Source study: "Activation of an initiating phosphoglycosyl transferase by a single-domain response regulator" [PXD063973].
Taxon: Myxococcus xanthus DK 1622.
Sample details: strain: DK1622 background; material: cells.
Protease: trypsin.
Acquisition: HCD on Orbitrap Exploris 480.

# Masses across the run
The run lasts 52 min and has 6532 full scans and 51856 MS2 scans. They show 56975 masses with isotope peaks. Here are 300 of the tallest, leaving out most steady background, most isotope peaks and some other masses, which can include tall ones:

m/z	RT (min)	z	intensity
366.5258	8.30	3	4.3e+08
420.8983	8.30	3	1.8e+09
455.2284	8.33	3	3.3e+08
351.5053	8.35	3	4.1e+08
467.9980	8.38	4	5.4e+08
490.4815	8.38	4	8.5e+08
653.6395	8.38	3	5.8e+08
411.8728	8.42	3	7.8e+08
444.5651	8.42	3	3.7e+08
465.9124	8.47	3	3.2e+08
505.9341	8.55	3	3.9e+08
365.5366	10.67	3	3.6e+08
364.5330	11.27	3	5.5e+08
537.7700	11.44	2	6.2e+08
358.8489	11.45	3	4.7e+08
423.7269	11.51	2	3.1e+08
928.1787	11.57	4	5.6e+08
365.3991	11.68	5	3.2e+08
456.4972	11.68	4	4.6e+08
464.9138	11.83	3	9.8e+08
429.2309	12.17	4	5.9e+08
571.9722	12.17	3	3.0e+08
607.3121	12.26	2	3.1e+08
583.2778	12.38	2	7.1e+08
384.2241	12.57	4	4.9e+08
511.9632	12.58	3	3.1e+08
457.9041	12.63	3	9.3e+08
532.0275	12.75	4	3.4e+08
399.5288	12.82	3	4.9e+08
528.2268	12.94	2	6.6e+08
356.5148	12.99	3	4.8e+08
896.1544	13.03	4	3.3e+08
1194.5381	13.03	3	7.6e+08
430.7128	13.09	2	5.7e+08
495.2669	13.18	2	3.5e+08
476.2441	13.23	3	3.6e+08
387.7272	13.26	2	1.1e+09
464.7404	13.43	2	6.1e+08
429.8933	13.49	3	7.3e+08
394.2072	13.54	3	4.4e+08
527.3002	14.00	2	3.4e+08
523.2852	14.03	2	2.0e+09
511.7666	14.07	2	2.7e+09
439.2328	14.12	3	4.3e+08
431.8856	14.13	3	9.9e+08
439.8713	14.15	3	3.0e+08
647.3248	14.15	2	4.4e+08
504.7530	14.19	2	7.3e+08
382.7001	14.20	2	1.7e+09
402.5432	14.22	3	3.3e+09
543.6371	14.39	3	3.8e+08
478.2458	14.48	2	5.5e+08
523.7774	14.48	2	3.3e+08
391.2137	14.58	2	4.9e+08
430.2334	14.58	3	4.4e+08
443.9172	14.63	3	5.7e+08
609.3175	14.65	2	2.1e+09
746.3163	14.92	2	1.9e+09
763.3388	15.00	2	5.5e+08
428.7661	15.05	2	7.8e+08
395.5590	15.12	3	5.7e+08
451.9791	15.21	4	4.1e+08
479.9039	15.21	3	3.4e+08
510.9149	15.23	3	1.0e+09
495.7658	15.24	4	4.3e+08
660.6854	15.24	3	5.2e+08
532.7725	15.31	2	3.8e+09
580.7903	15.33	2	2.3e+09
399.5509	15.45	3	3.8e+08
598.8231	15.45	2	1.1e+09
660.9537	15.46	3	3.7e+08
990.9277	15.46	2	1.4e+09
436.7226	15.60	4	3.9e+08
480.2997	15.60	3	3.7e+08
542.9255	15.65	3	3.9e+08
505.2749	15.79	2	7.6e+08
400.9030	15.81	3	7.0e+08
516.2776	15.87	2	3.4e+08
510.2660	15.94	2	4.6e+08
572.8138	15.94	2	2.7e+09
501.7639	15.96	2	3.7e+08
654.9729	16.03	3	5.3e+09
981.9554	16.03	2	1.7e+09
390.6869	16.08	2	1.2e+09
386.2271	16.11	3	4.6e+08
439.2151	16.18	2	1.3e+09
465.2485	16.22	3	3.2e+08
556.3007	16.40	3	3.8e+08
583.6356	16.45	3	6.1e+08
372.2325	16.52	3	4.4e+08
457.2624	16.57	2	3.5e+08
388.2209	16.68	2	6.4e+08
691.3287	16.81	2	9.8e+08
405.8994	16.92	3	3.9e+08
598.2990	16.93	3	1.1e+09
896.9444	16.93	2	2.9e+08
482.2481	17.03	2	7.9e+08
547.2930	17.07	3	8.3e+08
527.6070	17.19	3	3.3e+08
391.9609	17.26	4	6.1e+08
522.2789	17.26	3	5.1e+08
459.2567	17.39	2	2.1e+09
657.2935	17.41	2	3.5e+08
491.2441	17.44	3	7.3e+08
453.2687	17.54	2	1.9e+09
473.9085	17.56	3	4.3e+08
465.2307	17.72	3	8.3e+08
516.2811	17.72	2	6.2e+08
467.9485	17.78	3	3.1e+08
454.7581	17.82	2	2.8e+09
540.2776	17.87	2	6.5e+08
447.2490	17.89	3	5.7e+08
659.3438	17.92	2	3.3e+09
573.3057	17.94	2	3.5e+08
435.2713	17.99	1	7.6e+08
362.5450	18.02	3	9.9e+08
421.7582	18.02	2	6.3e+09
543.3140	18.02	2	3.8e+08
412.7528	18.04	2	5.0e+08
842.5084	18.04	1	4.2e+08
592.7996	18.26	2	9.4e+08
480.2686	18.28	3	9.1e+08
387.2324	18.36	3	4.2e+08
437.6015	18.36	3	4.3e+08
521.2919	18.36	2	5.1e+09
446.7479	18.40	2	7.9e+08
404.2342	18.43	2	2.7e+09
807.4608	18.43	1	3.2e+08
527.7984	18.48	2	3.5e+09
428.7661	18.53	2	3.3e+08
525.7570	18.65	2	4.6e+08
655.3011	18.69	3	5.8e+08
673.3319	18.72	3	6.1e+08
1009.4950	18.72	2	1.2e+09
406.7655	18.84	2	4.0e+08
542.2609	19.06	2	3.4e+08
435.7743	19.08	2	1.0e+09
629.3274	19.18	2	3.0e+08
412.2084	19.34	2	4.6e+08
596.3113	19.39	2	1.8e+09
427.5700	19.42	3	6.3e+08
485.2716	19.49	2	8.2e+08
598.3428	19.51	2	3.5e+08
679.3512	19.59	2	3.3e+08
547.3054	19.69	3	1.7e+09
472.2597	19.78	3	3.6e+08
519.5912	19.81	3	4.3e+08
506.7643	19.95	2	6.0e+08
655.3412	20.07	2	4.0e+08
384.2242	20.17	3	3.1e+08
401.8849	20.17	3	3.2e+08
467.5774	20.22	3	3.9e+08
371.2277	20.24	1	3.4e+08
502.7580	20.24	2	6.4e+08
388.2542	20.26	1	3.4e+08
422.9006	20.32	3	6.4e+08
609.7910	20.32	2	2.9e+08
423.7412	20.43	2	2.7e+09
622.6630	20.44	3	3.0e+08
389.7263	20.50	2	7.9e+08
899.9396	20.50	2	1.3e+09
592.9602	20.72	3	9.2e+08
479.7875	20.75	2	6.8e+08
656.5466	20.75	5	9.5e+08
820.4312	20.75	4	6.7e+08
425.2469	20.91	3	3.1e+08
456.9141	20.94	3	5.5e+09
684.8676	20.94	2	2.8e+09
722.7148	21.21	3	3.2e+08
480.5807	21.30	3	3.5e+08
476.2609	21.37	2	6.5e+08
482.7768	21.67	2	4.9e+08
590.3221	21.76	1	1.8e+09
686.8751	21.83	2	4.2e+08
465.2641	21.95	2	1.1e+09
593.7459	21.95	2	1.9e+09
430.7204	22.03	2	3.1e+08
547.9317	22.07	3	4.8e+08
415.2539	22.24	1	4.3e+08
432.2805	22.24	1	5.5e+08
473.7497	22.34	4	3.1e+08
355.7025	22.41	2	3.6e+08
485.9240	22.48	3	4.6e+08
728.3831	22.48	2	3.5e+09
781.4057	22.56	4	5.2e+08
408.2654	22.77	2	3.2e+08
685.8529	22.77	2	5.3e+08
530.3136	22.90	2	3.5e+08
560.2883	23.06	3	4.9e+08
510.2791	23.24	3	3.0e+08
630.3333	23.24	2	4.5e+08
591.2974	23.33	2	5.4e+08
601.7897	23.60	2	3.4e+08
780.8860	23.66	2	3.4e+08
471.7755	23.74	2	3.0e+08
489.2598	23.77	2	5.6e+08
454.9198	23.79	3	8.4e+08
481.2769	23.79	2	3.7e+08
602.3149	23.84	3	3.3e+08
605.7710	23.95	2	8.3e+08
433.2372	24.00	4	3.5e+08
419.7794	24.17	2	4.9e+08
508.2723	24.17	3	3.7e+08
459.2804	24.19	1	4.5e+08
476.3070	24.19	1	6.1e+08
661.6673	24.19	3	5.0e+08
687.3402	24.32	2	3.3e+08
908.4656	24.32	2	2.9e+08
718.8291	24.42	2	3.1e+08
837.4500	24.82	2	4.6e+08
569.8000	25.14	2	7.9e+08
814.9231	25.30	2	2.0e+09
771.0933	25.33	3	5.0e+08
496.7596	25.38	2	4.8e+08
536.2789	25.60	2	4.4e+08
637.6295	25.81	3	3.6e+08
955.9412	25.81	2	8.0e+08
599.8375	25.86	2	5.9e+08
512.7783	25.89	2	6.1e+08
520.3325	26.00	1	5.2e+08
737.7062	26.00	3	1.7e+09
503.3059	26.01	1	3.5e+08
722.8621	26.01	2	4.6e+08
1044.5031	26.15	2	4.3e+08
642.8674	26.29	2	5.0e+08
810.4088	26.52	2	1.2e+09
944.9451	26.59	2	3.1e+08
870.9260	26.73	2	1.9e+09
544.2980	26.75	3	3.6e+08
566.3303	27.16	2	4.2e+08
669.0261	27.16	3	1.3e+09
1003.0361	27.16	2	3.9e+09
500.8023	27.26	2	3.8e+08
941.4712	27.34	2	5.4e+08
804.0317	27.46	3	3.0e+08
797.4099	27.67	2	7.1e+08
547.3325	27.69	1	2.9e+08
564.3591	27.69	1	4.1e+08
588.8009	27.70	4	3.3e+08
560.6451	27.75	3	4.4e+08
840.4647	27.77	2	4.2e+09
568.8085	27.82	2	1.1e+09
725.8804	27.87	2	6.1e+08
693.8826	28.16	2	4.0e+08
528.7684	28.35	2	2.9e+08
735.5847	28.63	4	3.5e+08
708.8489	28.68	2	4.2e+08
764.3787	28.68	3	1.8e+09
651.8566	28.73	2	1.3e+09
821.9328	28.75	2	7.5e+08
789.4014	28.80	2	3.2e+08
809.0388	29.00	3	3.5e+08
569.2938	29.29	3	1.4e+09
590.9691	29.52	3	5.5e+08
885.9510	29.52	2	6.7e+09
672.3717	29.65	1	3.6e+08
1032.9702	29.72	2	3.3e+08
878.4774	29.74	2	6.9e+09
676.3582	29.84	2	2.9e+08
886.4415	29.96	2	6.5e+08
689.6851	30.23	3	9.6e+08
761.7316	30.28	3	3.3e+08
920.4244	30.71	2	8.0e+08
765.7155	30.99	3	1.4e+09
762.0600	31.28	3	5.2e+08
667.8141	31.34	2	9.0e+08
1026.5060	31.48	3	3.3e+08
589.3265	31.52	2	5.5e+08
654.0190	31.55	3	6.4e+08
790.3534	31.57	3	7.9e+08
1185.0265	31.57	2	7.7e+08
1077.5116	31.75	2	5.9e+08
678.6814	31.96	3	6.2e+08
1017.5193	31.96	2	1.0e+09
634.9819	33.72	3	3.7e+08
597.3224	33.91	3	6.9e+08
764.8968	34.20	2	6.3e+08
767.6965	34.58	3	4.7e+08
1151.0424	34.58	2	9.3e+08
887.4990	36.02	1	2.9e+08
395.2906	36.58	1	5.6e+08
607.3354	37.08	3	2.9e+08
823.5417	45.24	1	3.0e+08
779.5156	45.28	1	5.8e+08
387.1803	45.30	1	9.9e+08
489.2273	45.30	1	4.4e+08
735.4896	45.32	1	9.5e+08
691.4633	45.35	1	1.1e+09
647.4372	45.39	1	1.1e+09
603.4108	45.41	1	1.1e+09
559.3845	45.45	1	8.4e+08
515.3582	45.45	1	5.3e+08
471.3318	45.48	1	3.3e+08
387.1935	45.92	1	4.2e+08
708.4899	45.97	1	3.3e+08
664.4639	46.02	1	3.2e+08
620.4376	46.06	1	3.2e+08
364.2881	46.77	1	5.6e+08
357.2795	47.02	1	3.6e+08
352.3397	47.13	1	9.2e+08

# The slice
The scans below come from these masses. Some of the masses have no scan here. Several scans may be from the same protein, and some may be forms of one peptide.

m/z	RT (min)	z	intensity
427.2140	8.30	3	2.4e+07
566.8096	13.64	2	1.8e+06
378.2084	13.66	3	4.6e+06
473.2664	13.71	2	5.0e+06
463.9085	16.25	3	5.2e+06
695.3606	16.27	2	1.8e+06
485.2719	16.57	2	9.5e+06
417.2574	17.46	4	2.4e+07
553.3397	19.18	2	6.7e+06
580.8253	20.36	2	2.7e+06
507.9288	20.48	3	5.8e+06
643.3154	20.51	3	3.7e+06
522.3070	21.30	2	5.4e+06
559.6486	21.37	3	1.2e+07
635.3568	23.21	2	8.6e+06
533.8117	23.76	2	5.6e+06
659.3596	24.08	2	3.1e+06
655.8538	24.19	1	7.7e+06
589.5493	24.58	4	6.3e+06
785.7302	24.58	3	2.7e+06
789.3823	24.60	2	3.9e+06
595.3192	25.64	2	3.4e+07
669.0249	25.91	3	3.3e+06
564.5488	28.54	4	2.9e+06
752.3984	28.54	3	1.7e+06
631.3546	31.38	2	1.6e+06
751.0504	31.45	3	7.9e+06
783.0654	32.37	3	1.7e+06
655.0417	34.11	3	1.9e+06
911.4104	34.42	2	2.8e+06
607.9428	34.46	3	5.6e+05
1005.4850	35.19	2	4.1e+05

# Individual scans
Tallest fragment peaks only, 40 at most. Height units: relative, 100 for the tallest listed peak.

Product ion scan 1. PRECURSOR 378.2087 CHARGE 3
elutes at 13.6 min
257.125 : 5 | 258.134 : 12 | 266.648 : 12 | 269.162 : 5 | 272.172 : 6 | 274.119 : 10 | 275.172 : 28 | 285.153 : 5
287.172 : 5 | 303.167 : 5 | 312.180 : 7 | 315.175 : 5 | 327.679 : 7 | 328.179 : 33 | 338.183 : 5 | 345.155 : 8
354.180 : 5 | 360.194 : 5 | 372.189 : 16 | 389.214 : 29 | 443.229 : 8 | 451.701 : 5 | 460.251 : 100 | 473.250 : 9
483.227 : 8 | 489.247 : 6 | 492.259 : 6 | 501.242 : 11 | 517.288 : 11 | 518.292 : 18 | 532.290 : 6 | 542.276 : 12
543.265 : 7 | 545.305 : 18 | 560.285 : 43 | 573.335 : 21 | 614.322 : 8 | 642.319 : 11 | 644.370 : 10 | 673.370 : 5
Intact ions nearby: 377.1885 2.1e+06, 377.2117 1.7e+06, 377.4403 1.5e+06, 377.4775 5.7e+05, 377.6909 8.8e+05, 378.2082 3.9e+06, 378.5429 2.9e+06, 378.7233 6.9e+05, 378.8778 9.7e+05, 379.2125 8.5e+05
Best match: SKSWAIANAGK
P(correct): 0.99
Fragment ions: 460.251 y5 | 560.285 b5 | 328.179 b6-H2O(2+) | 389.214 y4 | 275.172 y3 | 573.335 y6 | 372.189 y4-NH3 | 542.276 b5-H2O | 274.119 SW internal | 644.370 y7 | 473.250 KSWA internal | 443.229 y5-NH3 | 345.155 SWA internal | 543.265 b5-NH3 | 489.247 b4 | 532.290 a5 | 257.125 ANA internal | 673.370 b6 | 285.153 b3-H2O | 287.172 y6(2+) | 303.167 b3

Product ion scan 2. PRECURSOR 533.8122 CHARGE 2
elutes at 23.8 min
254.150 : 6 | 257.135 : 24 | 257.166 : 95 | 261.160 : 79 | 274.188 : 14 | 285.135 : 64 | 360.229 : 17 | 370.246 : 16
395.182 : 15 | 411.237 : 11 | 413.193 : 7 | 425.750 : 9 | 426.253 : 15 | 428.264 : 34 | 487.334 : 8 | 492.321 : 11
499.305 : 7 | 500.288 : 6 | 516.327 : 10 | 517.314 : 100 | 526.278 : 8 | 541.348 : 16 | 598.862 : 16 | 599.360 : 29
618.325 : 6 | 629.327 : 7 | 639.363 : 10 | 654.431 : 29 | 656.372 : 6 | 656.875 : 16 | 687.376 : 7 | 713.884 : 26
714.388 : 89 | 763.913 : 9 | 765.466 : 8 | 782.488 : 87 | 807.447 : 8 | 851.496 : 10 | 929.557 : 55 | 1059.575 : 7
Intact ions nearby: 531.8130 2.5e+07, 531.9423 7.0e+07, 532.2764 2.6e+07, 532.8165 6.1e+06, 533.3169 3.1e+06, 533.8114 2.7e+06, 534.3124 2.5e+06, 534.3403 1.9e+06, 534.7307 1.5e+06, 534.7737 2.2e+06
Best match: HFQLIPGVR
P(correct): 0.99
Fragment ions: 782.488 y7 | 285.135 b2 | 929.557 y8 | 428.264 y4 | 654.431 y6 | 541.348 y5 | 395.182 b3-H2O | 274.188 y2 | 411.237 y4-NH3 | 639.363 b5 | 526.278 b4 | 765.466 y7-NH3 | 413.193 b3 | 254.150 PGV internal

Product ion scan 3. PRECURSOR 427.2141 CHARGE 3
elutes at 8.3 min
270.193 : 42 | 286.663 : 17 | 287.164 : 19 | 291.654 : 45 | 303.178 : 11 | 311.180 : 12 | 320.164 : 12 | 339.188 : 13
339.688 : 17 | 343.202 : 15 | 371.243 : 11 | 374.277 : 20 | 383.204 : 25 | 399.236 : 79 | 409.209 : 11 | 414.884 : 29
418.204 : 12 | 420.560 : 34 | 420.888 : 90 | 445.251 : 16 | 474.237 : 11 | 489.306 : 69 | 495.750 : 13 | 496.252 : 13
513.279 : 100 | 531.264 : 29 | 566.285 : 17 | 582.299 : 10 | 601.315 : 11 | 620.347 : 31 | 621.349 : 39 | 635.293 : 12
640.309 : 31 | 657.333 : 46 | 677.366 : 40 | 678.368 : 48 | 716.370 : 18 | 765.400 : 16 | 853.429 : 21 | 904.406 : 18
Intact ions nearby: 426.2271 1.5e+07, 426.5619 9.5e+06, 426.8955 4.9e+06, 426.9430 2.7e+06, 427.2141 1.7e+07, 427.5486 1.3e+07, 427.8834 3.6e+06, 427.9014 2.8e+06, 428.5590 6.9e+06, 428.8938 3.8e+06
Best match: AFAHHGDVAQAR
P(correct): 0.90
Fragment ions: 531.264 y10(2+) | 853.429 y8 | 716.370 y7 | 445.251 y4 | 496.252 y9(2+)+i | 495.750 y9(2+) | 418.204 b8(2+)

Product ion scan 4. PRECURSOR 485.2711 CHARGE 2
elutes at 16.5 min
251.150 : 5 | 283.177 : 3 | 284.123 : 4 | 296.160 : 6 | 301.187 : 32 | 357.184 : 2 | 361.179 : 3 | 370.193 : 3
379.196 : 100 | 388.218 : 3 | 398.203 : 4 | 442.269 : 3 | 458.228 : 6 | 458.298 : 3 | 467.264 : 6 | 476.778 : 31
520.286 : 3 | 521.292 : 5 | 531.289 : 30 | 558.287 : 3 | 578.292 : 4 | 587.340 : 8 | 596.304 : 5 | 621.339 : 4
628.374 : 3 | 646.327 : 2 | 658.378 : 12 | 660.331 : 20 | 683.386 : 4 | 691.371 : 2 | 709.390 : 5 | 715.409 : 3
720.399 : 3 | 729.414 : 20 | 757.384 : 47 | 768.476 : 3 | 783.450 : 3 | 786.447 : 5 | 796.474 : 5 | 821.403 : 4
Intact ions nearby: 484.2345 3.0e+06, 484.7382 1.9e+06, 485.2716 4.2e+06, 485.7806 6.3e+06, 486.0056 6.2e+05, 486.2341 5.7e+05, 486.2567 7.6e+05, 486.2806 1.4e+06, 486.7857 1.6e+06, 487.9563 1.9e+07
Best match: LVPEGIEGR
P(correct): 0.70
Fragment ions: 379.196 y7(2+) | 757.384 y7 | 531.289 y5 | 660.331 y6 | 284.123 PEG internal | 370.193 y7-H2O(2+) | 361.179 y3 | 720.399 b7-H2O

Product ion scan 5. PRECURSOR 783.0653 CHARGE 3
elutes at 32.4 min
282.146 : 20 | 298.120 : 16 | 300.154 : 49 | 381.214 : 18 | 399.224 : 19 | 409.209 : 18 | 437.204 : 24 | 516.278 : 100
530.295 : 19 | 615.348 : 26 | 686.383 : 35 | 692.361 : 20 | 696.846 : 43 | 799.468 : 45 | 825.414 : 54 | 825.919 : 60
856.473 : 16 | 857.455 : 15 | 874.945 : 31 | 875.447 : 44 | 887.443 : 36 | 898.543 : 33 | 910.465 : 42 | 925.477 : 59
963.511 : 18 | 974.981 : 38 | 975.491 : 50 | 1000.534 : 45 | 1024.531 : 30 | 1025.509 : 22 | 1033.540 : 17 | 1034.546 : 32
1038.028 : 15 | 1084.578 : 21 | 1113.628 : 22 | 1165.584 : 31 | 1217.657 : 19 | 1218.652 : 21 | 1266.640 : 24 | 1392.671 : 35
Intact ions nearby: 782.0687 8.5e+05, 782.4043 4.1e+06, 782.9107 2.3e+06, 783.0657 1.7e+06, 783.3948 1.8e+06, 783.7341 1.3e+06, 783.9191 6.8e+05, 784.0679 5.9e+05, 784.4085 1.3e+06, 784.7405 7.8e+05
Best match: EAVVEAVGSLPTHAEFSEFLSK
P(correct): 0.90
Fragment ions: 825.919 y15(2+)+i | 825.414 y15(2+) | 975.491 y18(2+)+i | 300.154 b3 | 875.447 y16(2+)+i | 696.846 y12(2+) | 910.465 y17(2+) | 974.981 y18(2+) | 1392.671 y12 | 1034.546 b11-H2O | 874.945 y16(2+) | 1024.531 y19(2+) | 282.146 b3-H2O | 692.361 y6-H2O | 399.224 b4 | 381.214 b4-H2O | 857.455 y7

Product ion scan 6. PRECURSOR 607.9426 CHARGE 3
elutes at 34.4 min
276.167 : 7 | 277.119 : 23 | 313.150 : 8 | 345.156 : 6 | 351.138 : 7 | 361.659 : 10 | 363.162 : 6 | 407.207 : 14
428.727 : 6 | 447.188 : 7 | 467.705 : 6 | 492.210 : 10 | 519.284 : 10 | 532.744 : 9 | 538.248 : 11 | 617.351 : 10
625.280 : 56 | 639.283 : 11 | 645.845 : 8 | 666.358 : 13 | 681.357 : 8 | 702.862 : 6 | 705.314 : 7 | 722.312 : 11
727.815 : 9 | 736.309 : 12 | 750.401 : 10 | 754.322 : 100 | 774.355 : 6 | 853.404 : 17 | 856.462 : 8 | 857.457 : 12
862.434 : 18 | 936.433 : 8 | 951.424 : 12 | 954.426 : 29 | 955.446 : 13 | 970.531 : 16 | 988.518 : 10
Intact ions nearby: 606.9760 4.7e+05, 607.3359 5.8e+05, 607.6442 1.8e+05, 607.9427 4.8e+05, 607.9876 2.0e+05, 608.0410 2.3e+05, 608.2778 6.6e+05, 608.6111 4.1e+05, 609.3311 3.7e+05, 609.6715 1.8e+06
Best match: FETNFTQTVESMMTR
P(correct): 0.99
Fragment ions: 754.322 y6 | 625.280 y5 | 277.119 b2 | 407.207 y3 | 736.309 y6-H2O | 951.424 b8-H2O | 538.248 y4 | 639.283 b5 | 722.312 b6-H2O | 492.210 b4 | 532.744 y9-H2O(2+) | 936.433 y8-H2O | 447.188 VESM internal | 276.167 y2

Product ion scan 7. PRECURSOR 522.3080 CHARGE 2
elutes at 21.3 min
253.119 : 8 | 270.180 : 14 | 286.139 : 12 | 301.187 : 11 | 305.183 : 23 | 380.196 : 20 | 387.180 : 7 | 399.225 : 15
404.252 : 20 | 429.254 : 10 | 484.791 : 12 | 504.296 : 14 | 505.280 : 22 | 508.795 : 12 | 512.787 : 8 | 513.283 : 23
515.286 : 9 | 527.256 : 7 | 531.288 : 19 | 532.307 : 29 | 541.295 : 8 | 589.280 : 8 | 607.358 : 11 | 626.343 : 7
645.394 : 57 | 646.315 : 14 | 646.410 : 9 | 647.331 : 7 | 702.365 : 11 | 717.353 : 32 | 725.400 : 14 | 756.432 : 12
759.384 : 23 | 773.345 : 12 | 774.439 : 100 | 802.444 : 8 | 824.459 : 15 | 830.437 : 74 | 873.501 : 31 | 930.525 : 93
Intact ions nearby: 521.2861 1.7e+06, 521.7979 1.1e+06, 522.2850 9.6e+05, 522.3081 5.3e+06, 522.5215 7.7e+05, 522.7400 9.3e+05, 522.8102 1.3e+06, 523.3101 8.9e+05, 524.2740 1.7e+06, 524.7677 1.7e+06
Best match: LGVELQVASK
P(correct): 0.99
Fragment ions: 774.439 y7 | 930.525 y9 | 645.394 y6 | 873.501 y8 | 532.307 y5 | 305.183 y3 | 404.252 y4 | 399.225 b4 | 270.180 b3 | 286.139 GVE internal | 756.432 y7-H2O | 515.286 y5-NH3

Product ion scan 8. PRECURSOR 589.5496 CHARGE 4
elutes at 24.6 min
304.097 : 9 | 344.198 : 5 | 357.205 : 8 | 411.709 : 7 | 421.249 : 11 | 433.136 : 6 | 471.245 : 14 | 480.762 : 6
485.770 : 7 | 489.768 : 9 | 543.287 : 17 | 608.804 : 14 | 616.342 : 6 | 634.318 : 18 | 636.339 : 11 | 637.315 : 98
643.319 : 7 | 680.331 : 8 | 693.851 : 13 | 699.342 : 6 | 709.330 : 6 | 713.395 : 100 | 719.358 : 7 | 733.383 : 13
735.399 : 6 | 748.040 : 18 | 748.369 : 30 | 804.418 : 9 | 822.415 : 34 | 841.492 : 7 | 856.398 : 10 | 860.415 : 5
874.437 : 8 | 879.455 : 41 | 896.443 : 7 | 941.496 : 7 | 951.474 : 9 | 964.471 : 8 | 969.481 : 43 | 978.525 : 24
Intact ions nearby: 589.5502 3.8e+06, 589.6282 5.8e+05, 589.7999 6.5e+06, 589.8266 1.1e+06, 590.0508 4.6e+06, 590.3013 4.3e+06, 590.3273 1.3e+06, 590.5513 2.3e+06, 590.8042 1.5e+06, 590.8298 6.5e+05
Best match: ISVQHAADFIGMDEKPGEALAR
P(correct): 0.99
Fragment ions: 713.395 y7 | 637.315 y12(2+) | 969.481 b9 | 822.415 b8 | 748.369 y21(3+)+i | 748.040 y21(3+) | 543.287 y10(2+) | 608.804 y11(2+) | 693.851 y13(2+) | 421.249 y8(2+) | 951.474 b9-H2O | 304.097 GMD internal | 357.205 y7(2+) | 964.471 y18(2+) | 411.709 b8(2+) | 841.492 y8 | 643.319 y18(3+) | 485.770 y9(2+) | 616.342 y6 | 433.136 GMDE internal | 860.415 y16(2+)

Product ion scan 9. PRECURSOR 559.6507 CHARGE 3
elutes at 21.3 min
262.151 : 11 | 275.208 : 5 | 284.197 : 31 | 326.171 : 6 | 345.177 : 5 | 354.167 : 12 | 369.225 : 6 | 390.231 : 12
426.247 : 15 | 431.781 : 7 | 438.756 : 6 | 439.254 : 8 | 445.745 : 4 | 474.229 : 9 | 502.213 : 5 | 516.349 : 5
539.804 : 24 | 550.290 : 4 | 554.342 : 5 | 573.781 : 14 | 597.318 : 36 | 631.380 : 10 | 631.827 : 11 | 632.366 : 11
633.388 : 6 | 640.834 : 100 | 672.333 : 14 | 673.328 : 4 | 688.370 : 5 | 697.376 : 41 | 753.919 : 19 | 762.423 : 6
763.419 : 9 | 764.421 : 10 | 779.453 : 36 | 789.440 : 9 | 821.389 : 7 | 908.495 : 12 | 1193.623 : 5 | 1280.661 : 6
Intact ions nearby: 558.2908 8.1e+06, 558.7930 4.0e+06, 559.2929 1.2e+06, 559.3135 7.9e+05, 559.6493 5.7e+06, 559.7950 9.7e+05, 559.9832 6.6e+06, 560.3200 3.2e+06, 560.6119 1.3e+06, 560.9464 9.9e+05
Best match: VALLSN[+0.9840]GIEPQKGPPR
P(correct): 0.99
Fragment ions: 640.834 y12(2+) | 697.376 y13(2+) | 597.318 y11(2+) | 779.453 y7 | 284.197 b3 | 539.804 y10(2+) | 753.919 y14(2+) | 426.247 y4 | 390.231 y7(2+) | 908.495 y8 | 631.827 y12-H2O(2+) | 789.440 y15(2+) | 1280.661 y12 | 369.225 y3 | 762.423 y7-NH3 | 554.342 y5 | 688.370 y13-H2O(2+) | 1193.623 y11 | 445.745 y8-H2O(2+)

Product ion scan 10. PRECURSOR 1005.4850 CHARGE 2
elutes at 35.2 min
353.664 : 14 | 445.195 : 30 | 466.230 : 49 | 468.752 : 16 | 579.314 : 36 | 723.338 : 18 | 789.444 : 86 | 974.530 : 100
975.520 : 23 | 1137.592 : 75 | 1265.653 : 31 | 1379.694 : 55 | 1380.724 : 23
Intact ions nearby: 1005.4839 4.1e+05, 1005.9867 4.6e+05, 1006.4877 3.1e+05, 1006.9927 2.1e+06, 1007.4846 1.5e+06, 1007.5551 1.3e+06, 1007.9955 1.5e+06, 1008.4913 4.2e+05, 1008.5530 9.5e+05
Best match: DITDWNQYGGAPILGFDK
P(correct): 0.90
Fragment ions: 974.530 y10 | 789.444 y7 | 1137.592 y11 | 1379.694 y13 | 466.230 y4 | 579.314 y5 | 1265.653 y12 | 445.195 b4

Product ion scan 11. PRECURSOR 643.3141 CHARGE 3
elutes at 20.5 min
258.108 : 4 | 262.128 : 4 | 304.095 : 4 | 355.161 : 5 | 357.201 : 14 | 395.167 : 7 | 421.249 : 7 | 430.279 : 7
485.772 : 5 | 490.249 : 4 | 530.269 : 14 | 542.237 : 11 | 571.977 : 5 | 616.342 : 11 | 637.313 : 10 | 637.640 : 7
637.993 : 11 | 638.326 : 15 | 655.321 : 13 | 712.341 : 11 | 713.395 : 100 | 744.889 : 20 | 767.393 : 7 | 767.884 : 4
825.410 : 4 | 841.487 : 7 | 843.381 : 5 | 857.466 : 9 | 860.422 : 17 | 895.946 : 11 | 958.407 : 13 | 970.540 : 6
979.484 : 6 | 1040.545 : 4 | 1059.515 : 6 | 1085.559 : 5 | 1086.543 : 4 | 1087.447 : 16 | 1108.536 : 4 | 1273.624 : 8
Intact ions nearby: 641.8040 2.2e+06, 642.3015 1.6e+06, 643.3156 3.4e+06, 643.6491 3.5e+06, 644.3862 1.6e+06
Compared with scan 8, the neutral mass is about 427.25 Da lighter. Shared peaks include that scan's y6, y7, y7(2+), y8, y8(2+), y9(2+), y12(2+) and y16(2+). Moved by the same mass: scan 8's b8 to 395.167 (b4 here), b9 to 542.237 (b5 here).
Best match: HAADFIGMDEKPGEALAR
P(correct): 0.99
Fragment ions: 713.395 y7 | 860.422 y16(2+) | 1087.447 b10 | 357.201 y7(2+) | 655.321 b6 | 958.407 b9 | 616.342 y6 | 712.341 b7 | 542.237 b5 | 895.946 y17(2+) | 637.313 y12(2+) | 1273.624 y12 | 430.279 y4 | 841.487 y8 | 637.640 precursor-NH3(3+) | 395.167 b4 | 767.393 y14(2+) | 421.249 y8(2+) | 970.540 y9 | 485.772 y9(2+) | 1085.559 y10 | 843.381 b8 | 355.161 PGEA internal | 304.095 GMD internal | 262.128 b3-H2O | 258.108 AAD internal

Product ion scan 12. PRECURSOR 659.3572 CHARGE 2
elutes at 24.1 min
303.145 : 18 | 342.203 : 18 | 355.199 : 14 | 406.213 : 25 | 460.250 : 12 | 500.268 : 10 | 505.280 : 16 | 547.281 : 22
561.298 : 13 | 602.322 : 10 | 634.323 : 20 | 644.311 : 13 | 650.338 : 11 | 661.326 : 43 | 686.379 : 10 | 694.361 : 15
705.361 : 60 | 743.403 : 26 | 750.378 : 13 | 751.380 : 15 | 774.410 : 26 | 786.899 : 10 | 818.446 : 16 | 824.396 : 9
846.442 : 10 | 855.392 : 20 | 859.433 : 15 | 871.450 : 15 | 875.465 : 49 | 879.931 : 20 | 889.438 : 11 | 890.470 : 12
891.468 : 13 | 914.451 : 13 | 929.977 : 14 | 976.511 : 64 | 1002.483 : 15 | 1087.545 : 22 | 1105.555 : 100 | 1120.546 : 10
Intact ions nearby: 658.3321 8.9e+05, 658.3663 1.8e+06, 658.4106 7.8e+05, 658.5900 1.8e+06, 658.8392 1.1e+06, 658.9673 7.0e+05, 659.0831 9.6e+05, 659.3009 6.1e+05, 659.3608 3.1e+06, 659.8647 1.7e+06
Best match: VIETGIAEVMQK
P(correct): 0.99
Fragment ions: 1105.555 y10 | 976.511 y9 | 705.361 y6 | 875.465 y8 | 406.213 y3 | 1087.545 y10-H2O | 634.323 y5 | 342.203 b3 | 505.280 y4 | 818.446 y7 | 500.268 b5

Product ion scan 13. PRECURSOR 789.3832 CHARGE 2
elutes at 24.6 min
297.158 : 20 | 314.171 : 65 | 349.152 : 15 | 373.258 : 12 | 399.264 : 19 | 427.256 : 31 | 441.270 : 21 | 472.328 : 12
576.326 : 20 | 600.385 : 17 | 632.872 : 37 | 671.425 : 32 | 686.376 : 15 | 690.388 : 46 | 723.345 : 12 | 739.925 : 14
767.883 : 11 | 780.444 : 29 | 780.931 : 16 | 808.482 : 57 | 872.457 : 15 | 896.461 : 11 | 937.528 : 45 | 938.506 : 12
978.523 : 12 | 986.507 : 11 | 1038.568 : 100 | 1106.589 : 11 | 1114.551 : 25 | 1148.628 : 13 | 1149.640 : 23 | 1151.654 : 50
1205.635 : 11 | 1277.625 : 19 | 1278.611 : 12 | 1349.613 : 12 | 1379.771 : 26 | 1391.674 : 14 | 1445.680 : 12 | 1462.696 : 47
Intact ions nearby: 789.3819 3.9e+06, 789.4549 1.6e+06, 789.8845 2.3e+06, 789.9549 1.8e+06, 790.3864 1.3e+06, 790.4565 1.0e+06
Best match: IKDITDWNQYGGAP
P(correct): 0.99
Fragment ions: 1462.696 b13 | 1114.551 b9 | 1277.625 b10 | 686.376 b6 | 872.457 b7 | 1391.674 b12 | 723.345 b13-NH3(2+) | 1445.680 b13-NH3 | 986.507 b8

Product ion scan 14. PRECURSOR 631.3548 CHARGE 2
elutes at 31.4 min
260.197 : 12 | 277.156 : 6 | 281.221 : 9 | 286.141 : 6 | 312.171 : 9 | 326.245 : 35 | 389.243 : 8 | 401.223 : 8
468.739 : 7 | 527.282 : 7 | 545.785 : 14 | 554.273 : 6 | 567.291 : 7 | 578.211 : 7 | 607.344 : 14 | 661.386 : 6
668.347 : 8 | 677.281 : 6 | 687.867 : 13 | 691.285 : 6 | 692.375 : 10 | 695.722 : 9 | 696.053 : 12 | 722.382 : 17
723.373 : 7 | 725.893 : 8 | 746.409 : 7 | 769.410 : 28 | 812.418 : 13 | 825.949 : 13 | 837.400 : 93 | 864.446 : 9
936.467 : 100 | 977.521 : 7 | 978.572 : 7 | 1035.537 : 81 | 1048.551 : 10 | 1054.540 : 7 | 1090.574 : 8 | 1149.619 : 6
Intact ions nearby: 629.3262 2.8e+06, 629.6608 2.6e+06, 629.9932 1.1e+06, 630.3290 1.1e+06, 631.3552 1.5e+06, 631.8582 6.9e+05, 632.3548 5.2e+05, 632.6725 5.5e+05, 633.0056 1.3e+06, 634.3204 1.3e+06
Best match: LLVVN[+0.9840]DAFELK
P(correct): 0.99
Fragment ions: 936.467 y8 | 837.400 y7 | 1035.537 y9 | 326.245 b3 | 607.344 y5 | 260.197 y2 | 389.243 y3 | 468.739 y8(2+)

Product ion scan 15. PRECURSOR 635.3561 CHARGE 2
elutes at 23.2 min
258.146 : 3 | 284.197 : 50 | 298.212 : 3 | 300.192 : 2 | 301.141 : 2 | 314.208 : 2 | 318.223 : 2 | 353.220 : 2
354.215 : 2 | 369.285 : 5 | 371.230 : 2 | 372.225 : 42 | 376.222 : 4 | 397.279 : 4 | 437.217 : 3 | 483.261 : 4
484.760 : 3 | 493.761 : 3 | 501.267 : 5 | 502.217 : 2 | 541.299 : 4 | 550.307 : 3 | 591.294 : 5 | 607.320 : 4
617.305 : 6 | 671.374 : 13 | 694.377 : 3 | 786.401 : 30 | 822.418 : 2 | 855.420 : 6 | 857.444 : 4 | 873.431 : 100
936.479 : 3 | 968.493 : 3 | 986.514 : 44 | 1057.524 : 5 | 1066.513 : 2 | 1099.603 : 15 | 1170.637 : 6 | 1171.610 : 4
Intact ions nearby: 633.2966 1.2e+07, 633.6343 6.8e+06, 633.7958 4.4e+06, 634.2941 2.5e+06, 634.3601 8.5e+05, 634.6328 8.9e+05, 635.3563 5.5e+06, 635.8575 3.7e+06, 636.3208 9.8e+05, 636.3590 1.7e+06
Against scan 9, the neutral mass is about 407.23 Da lighter. Recurring here: scan 9's b3. Shifted by that mass, divided by the ion's charge: that scan's y7 to 372.225 (y3 here), y8 to 501.267 (y4 here), y11 to 786.401 (y7 here), y12 to 873.431 (y8 here), y12(2+) to 437.217 (y8(2+) here).
Best match: VALLSN[+0.9840]GIEPQK
P(correct): 0.99
Fragment ions: 873.431 y8 | 284.197 b3 | 986.514 y9 | 372.225 y3 | 786.401 y7 | 1099.603 y10 | 671.374 y6 | 1170.637 y11 | 855.420 y8-H2O | 501.267 y4 | 369.285 a4 | 397.279 b4 | 483.261 y4-H2O | 541.299 y10-H2O(2+) | 298.212 ALL internal | 437.217 y8(2+) | 493.761 y9(2+) | 258.146 y2-NH3 | 550.307 y10(2+) | 484.760 y9-H2O(2+) | 354.215 y3-H2O | 314.208 LLS internal

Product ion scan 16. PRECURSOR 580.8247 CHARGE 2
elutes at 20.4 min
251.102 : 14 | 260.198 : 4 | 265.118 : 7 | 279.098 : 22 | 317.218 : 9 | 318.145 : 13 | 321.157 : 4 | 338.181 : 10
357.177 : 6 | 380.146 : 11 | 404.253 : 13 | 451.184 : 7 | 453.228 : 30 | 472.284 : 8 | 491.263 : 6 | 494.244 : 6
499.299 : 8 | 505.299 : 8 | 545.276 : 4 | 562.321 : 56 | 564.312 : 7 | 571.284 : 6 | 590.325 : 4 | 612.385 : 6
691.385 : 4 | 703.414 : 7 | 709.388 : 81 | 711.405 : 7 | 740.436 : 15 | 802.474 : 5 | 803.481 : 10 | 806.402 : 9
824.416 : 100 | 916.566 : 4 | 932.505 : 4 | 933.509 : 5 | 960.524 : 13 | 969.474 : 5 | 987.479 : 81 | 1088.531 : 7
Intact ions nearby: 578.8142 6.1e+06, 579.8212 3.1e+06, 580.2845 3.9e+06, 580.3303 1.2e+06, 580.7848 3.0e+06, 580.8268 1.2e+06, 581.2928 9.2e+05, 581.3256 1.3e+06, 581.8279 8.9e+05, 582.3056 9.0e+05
Best match: VTGYGALGVAPR
P(correct): 0.90
Fragment ions: 740.436 y8 | 960.524 y10 | 499.299 y5 | 612.385 y6
Probable second peptide in the scan: ATYDFGTSGLK, charge 2, m/z 580.28; its peaks: 260.198 y2 | 317.218 y3 | 404.253 y4 | 451.184 b4 | 505.299 y5 | 562.321 y6 | 709.388 y7 | 824.416 y8 | 987.479 y9 | 1088.531 y10

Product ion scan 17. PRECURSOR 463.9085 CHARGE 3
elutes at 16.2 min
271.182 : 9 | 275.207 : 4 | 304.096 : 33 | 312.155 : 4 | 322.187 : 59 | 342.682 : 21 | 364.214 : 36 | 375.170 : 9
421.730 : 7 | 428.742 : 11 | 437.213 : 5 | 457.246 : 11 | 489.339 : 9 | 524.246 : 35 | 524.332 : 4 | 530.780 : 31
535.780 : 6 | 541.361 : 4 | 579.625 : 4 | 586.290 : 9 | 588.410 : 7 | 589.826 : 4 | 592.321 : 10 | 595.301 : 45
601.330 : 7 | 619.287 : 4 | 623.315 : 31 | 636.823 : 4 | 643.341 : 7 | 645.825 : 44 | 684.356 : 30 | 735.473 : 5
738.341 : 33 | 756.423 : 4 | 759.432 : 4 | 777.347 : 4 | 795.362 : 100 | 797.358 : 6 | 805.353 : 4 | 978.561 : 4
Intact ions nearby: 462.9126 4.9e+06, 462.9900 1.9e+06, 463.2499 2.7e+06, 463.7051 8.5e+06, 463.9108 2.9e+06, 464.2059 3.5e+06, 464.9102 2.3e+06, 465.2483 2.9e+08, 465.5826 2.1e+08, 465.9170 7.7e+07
Best match: VTEFADGEPLRR
P(correct): 0.99
Fragment ions: 595.301 y10(2+) | 645.825 y11(2+) | 364.214 y6(2+) | 530.780 y9(2+) | 457.246 y8(2+) | 271.182 y4(2+) | 421.730 y7(2+) | 312.155 b3-H2O | 524.332 y4-NH3 | 541.361 y4 | 636.823 y11-H2O(2+)
Probable second peptide in the scan: MGDVSDFR, charge 2, m/z 463.71; its peaks: 304.096 b3 | 322.187 y2 | 437.213 y3 | 524.246 y4 | 623.315 y5 | 738.341 y6 | 795.362 y7

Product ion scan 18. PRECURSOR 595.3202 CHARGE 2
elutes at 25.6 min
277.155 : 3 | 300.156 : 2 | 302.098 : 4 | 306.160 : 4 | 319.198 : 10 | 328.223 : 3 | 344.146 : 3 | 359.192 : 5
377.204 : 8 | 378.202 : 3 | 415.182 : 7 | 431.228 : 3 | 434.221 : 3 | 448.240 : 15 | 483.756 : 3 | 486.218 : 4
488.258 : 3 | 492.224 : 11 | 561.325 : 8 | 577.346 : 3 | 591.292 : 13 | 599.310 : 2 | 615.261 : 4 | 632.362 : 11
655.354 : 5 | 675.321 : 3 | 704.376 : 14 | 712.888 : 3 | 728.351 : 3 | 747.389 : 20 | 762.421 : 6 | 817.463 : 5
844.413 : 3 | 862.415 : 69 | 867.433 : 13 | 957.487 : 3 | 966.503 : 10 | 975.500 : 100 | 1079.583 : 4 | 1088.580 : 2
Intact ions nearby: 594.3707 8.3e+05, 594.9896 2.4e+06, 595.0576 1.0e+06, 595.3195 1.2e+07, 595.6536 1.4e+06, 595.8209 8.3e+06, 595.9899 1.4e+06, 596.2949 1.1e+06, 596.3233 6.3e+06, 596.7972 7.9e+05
Best match: TLIDDALAETK
P(correct): 0.99
Fragment ions: 975.500 y9 | 862.415 y8 | 747.389 y7 | 448.240 y4 | 632.362 y6 | 561.325 y5 | 377.204 y3 | 415.182 IDDA internal | 359.192 y3-H2O | 302.098 DDA internal | 957.487 y9-H2O | 488.258 y9(2+) | 344.146 IDD internal | 328.223 b3 | 844.413 y8-H2O | 1088.580 y10 | 300.156 DAL internal

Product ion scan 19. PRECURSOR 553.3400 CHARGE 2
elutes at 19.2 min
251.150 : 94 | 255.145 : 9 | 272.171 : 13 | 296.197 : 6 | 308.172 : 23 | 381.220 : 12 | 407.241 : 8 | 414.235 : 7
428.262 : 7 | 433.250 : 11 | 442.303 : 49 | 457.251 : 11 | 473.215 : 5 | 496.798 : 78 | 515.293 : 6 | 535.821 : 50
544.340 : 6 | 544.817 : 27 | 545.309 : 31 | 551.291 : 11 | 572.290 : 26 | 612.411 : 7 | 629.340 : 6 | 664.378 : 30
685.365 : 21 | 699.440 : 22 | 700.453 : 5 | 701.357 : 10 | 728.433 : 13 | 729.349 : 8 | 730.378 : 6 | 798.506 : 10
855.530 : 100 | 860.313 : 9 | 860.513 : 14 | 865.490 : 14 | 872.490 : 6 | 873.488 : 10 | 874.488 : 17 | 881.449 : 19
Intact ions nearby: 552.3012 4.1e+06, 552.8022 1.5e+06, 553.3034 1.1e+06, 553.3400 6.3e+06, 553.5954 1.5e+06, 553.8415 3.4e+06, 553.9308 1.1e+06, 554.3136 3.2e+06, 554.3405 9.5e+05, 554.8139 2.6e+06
Best match: LHGVSGIPVVK
P(correct): 0.50
Other candidates: IHGVSGIPVVK [0.50]
These differ only by I and L, which have the same mass.
Fragment ions for the first candidate: 855.530 y9 | 251.150 b2 | 496.798 y10(2+) | 442.303 y4 | 664.378 b7 | 308.172 b3 | 699.440 y7 | 381.220 b8(2+) | 551.291 b6 | 798.506 y8 | 407.241 b4 | 612.411 y6 | 296.197 PVV internal | 544.340 precursor-H2O(2+)

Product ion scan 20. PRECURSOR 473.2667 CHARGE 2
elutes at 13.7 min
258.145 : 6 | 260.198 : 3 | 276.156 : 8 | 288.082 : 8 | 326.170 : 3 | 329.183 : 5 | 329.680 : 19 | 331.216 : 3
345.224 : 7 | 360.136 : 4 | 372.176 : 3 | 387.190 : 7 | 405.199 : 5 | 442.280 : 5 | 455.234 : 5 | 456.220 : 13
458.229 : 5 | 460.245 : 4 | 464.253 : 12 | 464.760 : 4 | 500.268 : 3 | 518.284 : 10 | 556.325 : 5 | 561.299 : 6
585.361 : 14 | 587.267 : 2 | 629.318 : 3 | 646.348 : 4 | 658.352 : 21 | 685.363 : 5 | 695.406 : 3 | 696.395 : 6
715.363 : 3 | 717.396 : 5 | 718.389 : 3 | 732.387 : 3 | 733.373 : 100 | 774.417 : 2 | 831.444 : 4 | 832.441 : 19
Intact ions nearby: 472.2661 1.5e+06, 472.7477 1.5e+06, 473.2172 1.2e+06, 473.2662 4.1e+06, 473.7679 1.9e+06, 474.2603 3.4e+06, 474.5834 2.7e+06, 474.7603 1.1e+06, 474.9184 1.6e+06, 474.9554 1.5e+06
Best match: LVSQLEEK
P(correct): 0.99
Fragment ions: 733.373 y6 | 832.441 y7 | 518.284 y4 | 276.156 y2 | 387.190 y3-H2O | 258.145 y2-H2O | 329.183 SQL internal | 405.199 y3 | 458.229 SQLE internal | 646.348 y5 | 715.363 y6-H2O | 629.318 y5-NH3 | 372.176 LEE internal | 500.268 y4-H2O

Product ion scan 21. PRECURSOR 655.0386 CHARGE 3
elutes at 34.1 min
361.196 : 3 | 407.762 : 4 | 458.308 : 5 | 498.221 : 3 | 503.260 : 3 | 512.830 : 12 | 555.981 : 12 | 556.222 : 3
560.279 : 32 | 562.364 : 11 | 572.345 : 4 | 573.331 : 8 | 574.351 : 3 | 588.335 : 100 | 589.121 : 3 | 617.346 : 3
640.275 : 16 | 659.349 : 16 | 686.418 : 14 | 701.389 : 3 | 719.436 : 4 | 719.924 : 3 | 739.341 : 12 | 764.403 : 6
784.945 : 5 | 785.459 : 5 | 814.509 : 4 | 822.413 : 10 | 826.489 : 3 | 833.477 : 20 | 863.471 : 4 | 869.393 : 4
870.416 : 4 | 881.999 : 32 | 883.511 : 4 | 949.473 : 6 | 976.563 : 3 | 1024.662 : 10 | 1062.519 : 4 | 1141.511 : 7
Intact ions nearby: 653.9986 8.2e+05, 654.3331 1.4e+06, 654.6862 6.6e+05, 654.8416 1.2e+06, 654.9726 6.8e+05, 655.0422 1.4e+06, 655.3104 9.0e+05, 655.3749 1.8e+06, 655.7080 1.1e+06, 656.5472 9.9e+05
Best match: SLPPMAQDVPLKLDAVLR
P(correct): 0.99
Fragment ions: 588.335 y16(3+) | 881.999 y16(2+) | 833.477 y15(2+) | 640.275 PPMAQD internal | 686.418 y6 | 555.981 y15(3+) | 512.830 y9(2+) | 562.364 y10(2+) | 1024.662 y9 | 573.331 y5 | 458.308 y4 | 784.945 y14(2+) | 814.509 y7 | 407.762 y7(2+) | 719.436 y13(2+)
Probable second peptide in the scan: NAHSATTWSGQYVGGAEAR, charge 3, m/z 654.97; its peaks: 503.260 y5 | 560.279 y6 | 659.349 y7 | 822.413 y8 | 869.393 b8 | 1141.511 b11

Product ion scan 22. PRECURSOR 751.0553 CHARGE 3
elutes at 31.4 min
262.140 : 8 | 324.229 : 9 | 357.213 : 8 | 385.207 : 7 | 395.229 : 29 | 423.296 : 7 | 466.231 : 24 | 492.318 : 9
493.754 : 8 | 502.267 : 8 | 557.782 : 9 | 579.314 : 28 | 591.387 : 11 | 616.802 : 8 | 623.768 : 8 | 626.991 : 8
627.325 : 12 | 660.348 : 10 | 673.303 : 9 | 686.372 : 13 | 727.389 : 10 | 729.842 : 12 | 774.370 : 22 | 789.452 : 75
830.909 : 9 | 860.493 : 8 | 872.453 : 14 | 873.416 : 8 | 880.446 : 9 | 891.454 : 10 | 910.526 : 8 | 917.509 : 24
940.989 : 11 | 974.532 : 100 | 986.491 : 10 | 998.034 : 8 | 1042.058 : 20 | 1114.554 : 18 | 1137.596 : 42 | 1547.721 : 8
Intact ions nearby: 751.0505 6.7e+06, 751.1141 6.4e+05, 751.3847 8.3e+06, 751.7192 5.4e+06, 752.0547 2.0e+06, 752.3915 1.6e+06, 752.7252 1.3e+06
Against scan 10, the neutral mass is about 241.19 Da heavier. Shared peaks include scan 10's y4, y5, y7, y10 and y11. Shifted by that mass: scan 10's b4 to 686.372 (b6 here).
Best match: IKDITDWNQYGGAPILGFDK
P(correct): 0.90
Fragment ions: 974.532 y10 | 789.452 y7 | 1137.596 y11 | 395.229 y7(2+) | 579.314 y5 | 466.231 y4 | 917.509 y9 | 1114.554 b9 | 872.453 b7 | 686.372 b6 | 986.491 b8 | 324.229 PIL internal | 557.782 b9(2+) | 357.213 b3 | 262.140 y2 | 493.754 b8(2+) | 860.493 y8

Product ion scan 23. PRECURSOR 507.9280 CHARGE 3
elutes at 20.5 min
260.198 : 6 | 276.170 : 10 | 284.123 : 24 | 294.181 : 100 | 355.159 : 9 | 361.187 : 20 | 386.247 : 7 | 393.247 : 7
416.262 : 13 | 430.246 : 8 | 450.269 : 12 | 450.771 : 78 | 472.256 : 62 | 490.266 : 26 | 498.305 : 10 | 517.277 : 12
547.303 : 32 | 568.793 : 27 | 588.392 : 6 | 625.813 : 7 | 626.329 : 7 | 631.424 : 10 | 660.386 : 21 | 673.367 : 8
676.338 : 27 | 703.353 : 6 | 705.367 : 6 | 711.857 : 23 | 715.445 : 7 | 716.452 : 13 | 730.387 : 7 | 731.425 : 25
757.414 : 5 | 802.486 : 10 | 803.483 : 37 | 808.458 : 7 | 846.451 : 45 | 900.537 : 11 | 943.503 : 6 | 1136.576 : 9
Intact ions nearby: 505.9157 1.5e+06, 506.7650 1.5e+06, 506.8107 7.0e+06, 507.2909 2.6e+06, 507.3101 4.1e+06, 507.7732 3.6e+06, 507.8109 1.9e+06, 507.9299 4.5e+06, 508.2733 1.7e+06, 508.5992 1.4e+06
Best match: VATNPEDRFTMLK
P(correct): 0.90
Fragment ions: 568.793 y9(2+) | 676.338 y11(2+) | 711.857 y12(2+) | 1136.576 y9 | 625.813 y10(2+) | 260.198 y2
Probable second peptide in the scan: APDALMLQR, charge 2, m/z 507.77; its peaks: 284.123 b3 | 355.159 b4 | 416.262 y3 | 547.303 y4 | 660.386 y5 | 731.425 y6 | 846.451 y7 | 943.503 y8

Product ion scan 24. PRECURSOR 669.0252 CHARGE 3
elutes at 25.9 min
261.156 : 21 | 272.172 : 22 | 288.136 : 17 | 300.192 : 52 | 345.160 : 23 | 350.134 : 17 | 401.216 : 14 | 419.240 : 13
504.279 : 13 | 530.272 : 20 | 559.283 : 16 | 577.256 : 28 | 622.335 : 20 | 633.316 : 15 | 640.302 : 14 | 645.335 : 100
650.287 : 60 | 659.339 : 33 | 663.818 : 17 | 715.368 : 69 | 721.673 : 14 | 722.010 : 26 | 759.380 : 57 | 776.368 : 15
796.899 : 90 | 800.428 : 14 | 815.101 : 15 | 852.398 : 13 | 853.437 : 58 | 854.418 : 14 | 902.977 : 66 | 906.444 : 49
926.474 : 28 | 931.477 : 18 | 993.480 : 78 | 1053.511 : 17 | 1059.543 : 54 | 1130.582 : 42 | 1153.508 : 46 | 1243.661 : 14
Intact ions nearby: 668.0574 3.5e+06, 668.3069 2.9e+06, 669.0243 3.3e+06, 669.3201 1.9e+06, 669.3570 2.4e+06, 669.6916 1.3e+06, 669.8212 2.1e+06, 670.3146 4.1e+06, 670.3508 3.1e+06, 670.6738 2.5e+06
Best match: TVVLYGELAGANALEKDGGK
P(correct): 0.99
Fragment ions: 796.899 y16(2+) | 715.368 y15(2+) | 902.977 y18(2+) | 853.437 y17(2+) | 1059.543 y11 | 300.192 b3 | 1130.582 y12 | 261.156 y3 | 530.272 y11(2+) | 622.335 y13(2+) | 931.477 y9 | 350.134 YGE internal | 633.316 y6 | 1243.661 y13 | 504.279 y5

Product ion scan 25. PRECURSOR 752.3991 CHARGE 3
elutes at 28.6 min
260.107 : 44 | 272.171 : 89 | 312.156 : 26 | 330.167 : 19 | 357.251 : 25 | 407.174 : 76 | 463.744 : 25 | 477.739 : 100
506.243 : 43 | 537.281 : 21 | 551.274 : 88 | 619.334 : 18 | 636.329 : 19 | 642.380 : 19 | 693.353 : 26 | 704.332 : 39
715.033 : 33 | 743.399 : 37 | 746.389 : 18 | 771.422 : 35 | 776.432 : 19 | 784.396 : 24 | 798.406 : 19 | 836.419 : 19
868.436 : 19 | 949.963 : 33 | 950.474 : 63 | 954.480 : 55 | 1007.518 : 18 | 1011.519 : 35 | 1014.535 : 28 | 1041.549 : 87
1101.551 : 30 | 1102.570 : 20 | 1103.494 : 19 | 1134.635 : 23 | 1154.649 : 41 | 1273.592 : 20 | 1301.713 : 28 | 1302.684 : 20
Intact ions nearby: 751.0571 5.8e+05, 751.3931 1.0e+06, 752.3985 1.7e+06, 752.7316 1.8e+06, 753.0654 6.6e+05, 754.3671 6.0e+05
Best match: LSEMKDIHFIGNVEGIDIPK
P(correct): 0.99
Fragment ions: 477.739 b8(2+) | 551.274 b9(2+) | 1041.549 y10 | 954.480 b8 | 1154.649 y11 | 704.332 b6 | 771.422 y7 | 949.963 b17(2+) | 1101.551 b9 | 1301.713 y12 | 312.156 b3-H2O | 693.353 b12(2+) | 357.251 y3 | 776.432 y14(2+) | 642.380 y6 | 330.167 b3 | 636.329 b11(2+) | 798.406 b14-H2O(2+) | 746.389 precursor-H2O(3+)

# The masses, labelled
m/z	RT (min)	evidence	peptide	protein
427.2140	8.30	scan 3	AFAHHGDVAQAR	Tetratricopeptide repeat protein (Q1D2U5)
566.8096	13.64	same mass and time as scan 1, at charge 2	SKSWAIANAGK	plsX
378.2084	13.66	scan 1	SKSWAIANAGK	plsX
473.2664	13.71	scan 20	LVSQLEEK	Tetratricopeptide repeat protein (Q1D2U5)
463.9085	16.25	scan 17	VTEFADGEPLRR	Serine/threonine protein kinase (Q1D418)
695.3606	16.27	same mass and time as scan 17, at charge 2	VTEFADGEPLRR	Serine/threonine protein kinase (Q1D418)
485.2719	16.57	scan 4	LVPEGIEGR (uncertain)	guaB, if the peptide is right
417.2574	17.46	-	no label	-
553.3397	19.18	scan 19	LHGVSGIPVVK (I or L uncertain)	guaB
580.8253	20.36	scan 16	VTGYGALGVAPR	Serine/threonine protein kinase (Q1D418)
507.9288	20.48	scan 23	VATNPEDRFTMLK	Tetratricopeptide repeat protein (Q1D2U5)
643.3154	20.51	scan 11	HAADFIGMDEKPGEALAR	plsX
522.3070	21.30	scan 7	LGVELQVASK	Tetratricopeptide repeat protein (Q1D2U5)
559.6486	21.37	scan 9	VALLSN[+0.9840]GIEPQKGPPR	plsX
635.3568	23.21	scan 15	VALLSN[+0.9840]GIEPQK	plsX
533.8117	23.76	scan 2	HFQLIPGVR	plsX
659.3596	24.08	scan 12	VIETGIAEVMQK	Serine/threonine protein kinase (Q1D418)
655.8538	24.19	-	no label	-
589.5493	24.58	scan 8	ISVQHAADFIGMDEKPGEALAR	plsX
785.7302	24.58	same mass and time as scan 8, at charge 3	ISVQHAADFIGMDEKPGEALAR	plsX
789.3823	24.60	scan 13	IKDITDWNQYGGAP	plsX
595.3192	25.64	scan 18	TLIDDALAETK	plsX
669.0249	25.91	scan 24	TVVLYGELAGANALEKDGGK	Tetratricopeptide repeat protein (Q1D2U5)
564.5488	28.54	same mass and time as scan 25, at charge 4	LSEMKDIHFIGNVEGIDIPK	plsX
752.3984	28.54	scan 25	LSEMKDIHFIGNVEGIDIPK	plsX
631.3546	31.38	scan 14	LLVVN[+0.9840]DAFELK	guaB
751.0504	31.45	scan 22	IKDITDWNQYGGAPILGFDK	plsX
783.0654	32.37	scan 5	EAVVEAVGSLPTHAEFSEFLSK	Serine/threonine protein kinase (Q1D418)
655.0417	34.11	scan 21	SLPPMAQDVPLKLDAVLR	Serine/threonine protein kinase (Q1D418)
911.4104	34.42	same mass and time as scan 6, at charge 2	FETNFTQTVESMMTR	guaB
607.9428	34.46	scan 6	FETNFTQTVESMMTR	guaB
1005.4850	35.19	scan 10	DITDWNQYGGAPILGFDK	plsX

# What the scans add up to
- Scans 1, 2, 8, 9, 10, 11, 13, 15, 18, 22 and 25: 11 peptides of Phosphate acyltransferase (plsX, Q1D9B1). These scans cover residues 48-58, 64-85, 122-130, 190-205, 213-232, 287-306 and 315-325 of its 345 residues.
- Scans 3, 7, 20, 23 and 24: 5 peptides of Tetratricopeptide repeat protein (MXAN_4870, Q1D2U5). These scans cover residues 92-101, 305-324, 342-353, 359-371 and 716-723 of its 1218 residues.
- Scans 5, 12, 16, 17 and 21: 5 peptides of Serine/threonine protein kinase (MXAN_4434, Q1D418). These scans cover residues 85-96, 154-165, 228-245, 264-285 and 300-311 of its 724 residues.
- Scans 6, 14 and 19: 3 peptides of Inosine-5'-monophosphate dehydrogenase (guaB, Q1D5W4). These scans cover residues 116-126, 141-155 and 181-191 of its 485 residues. Scan 4 may belong here too.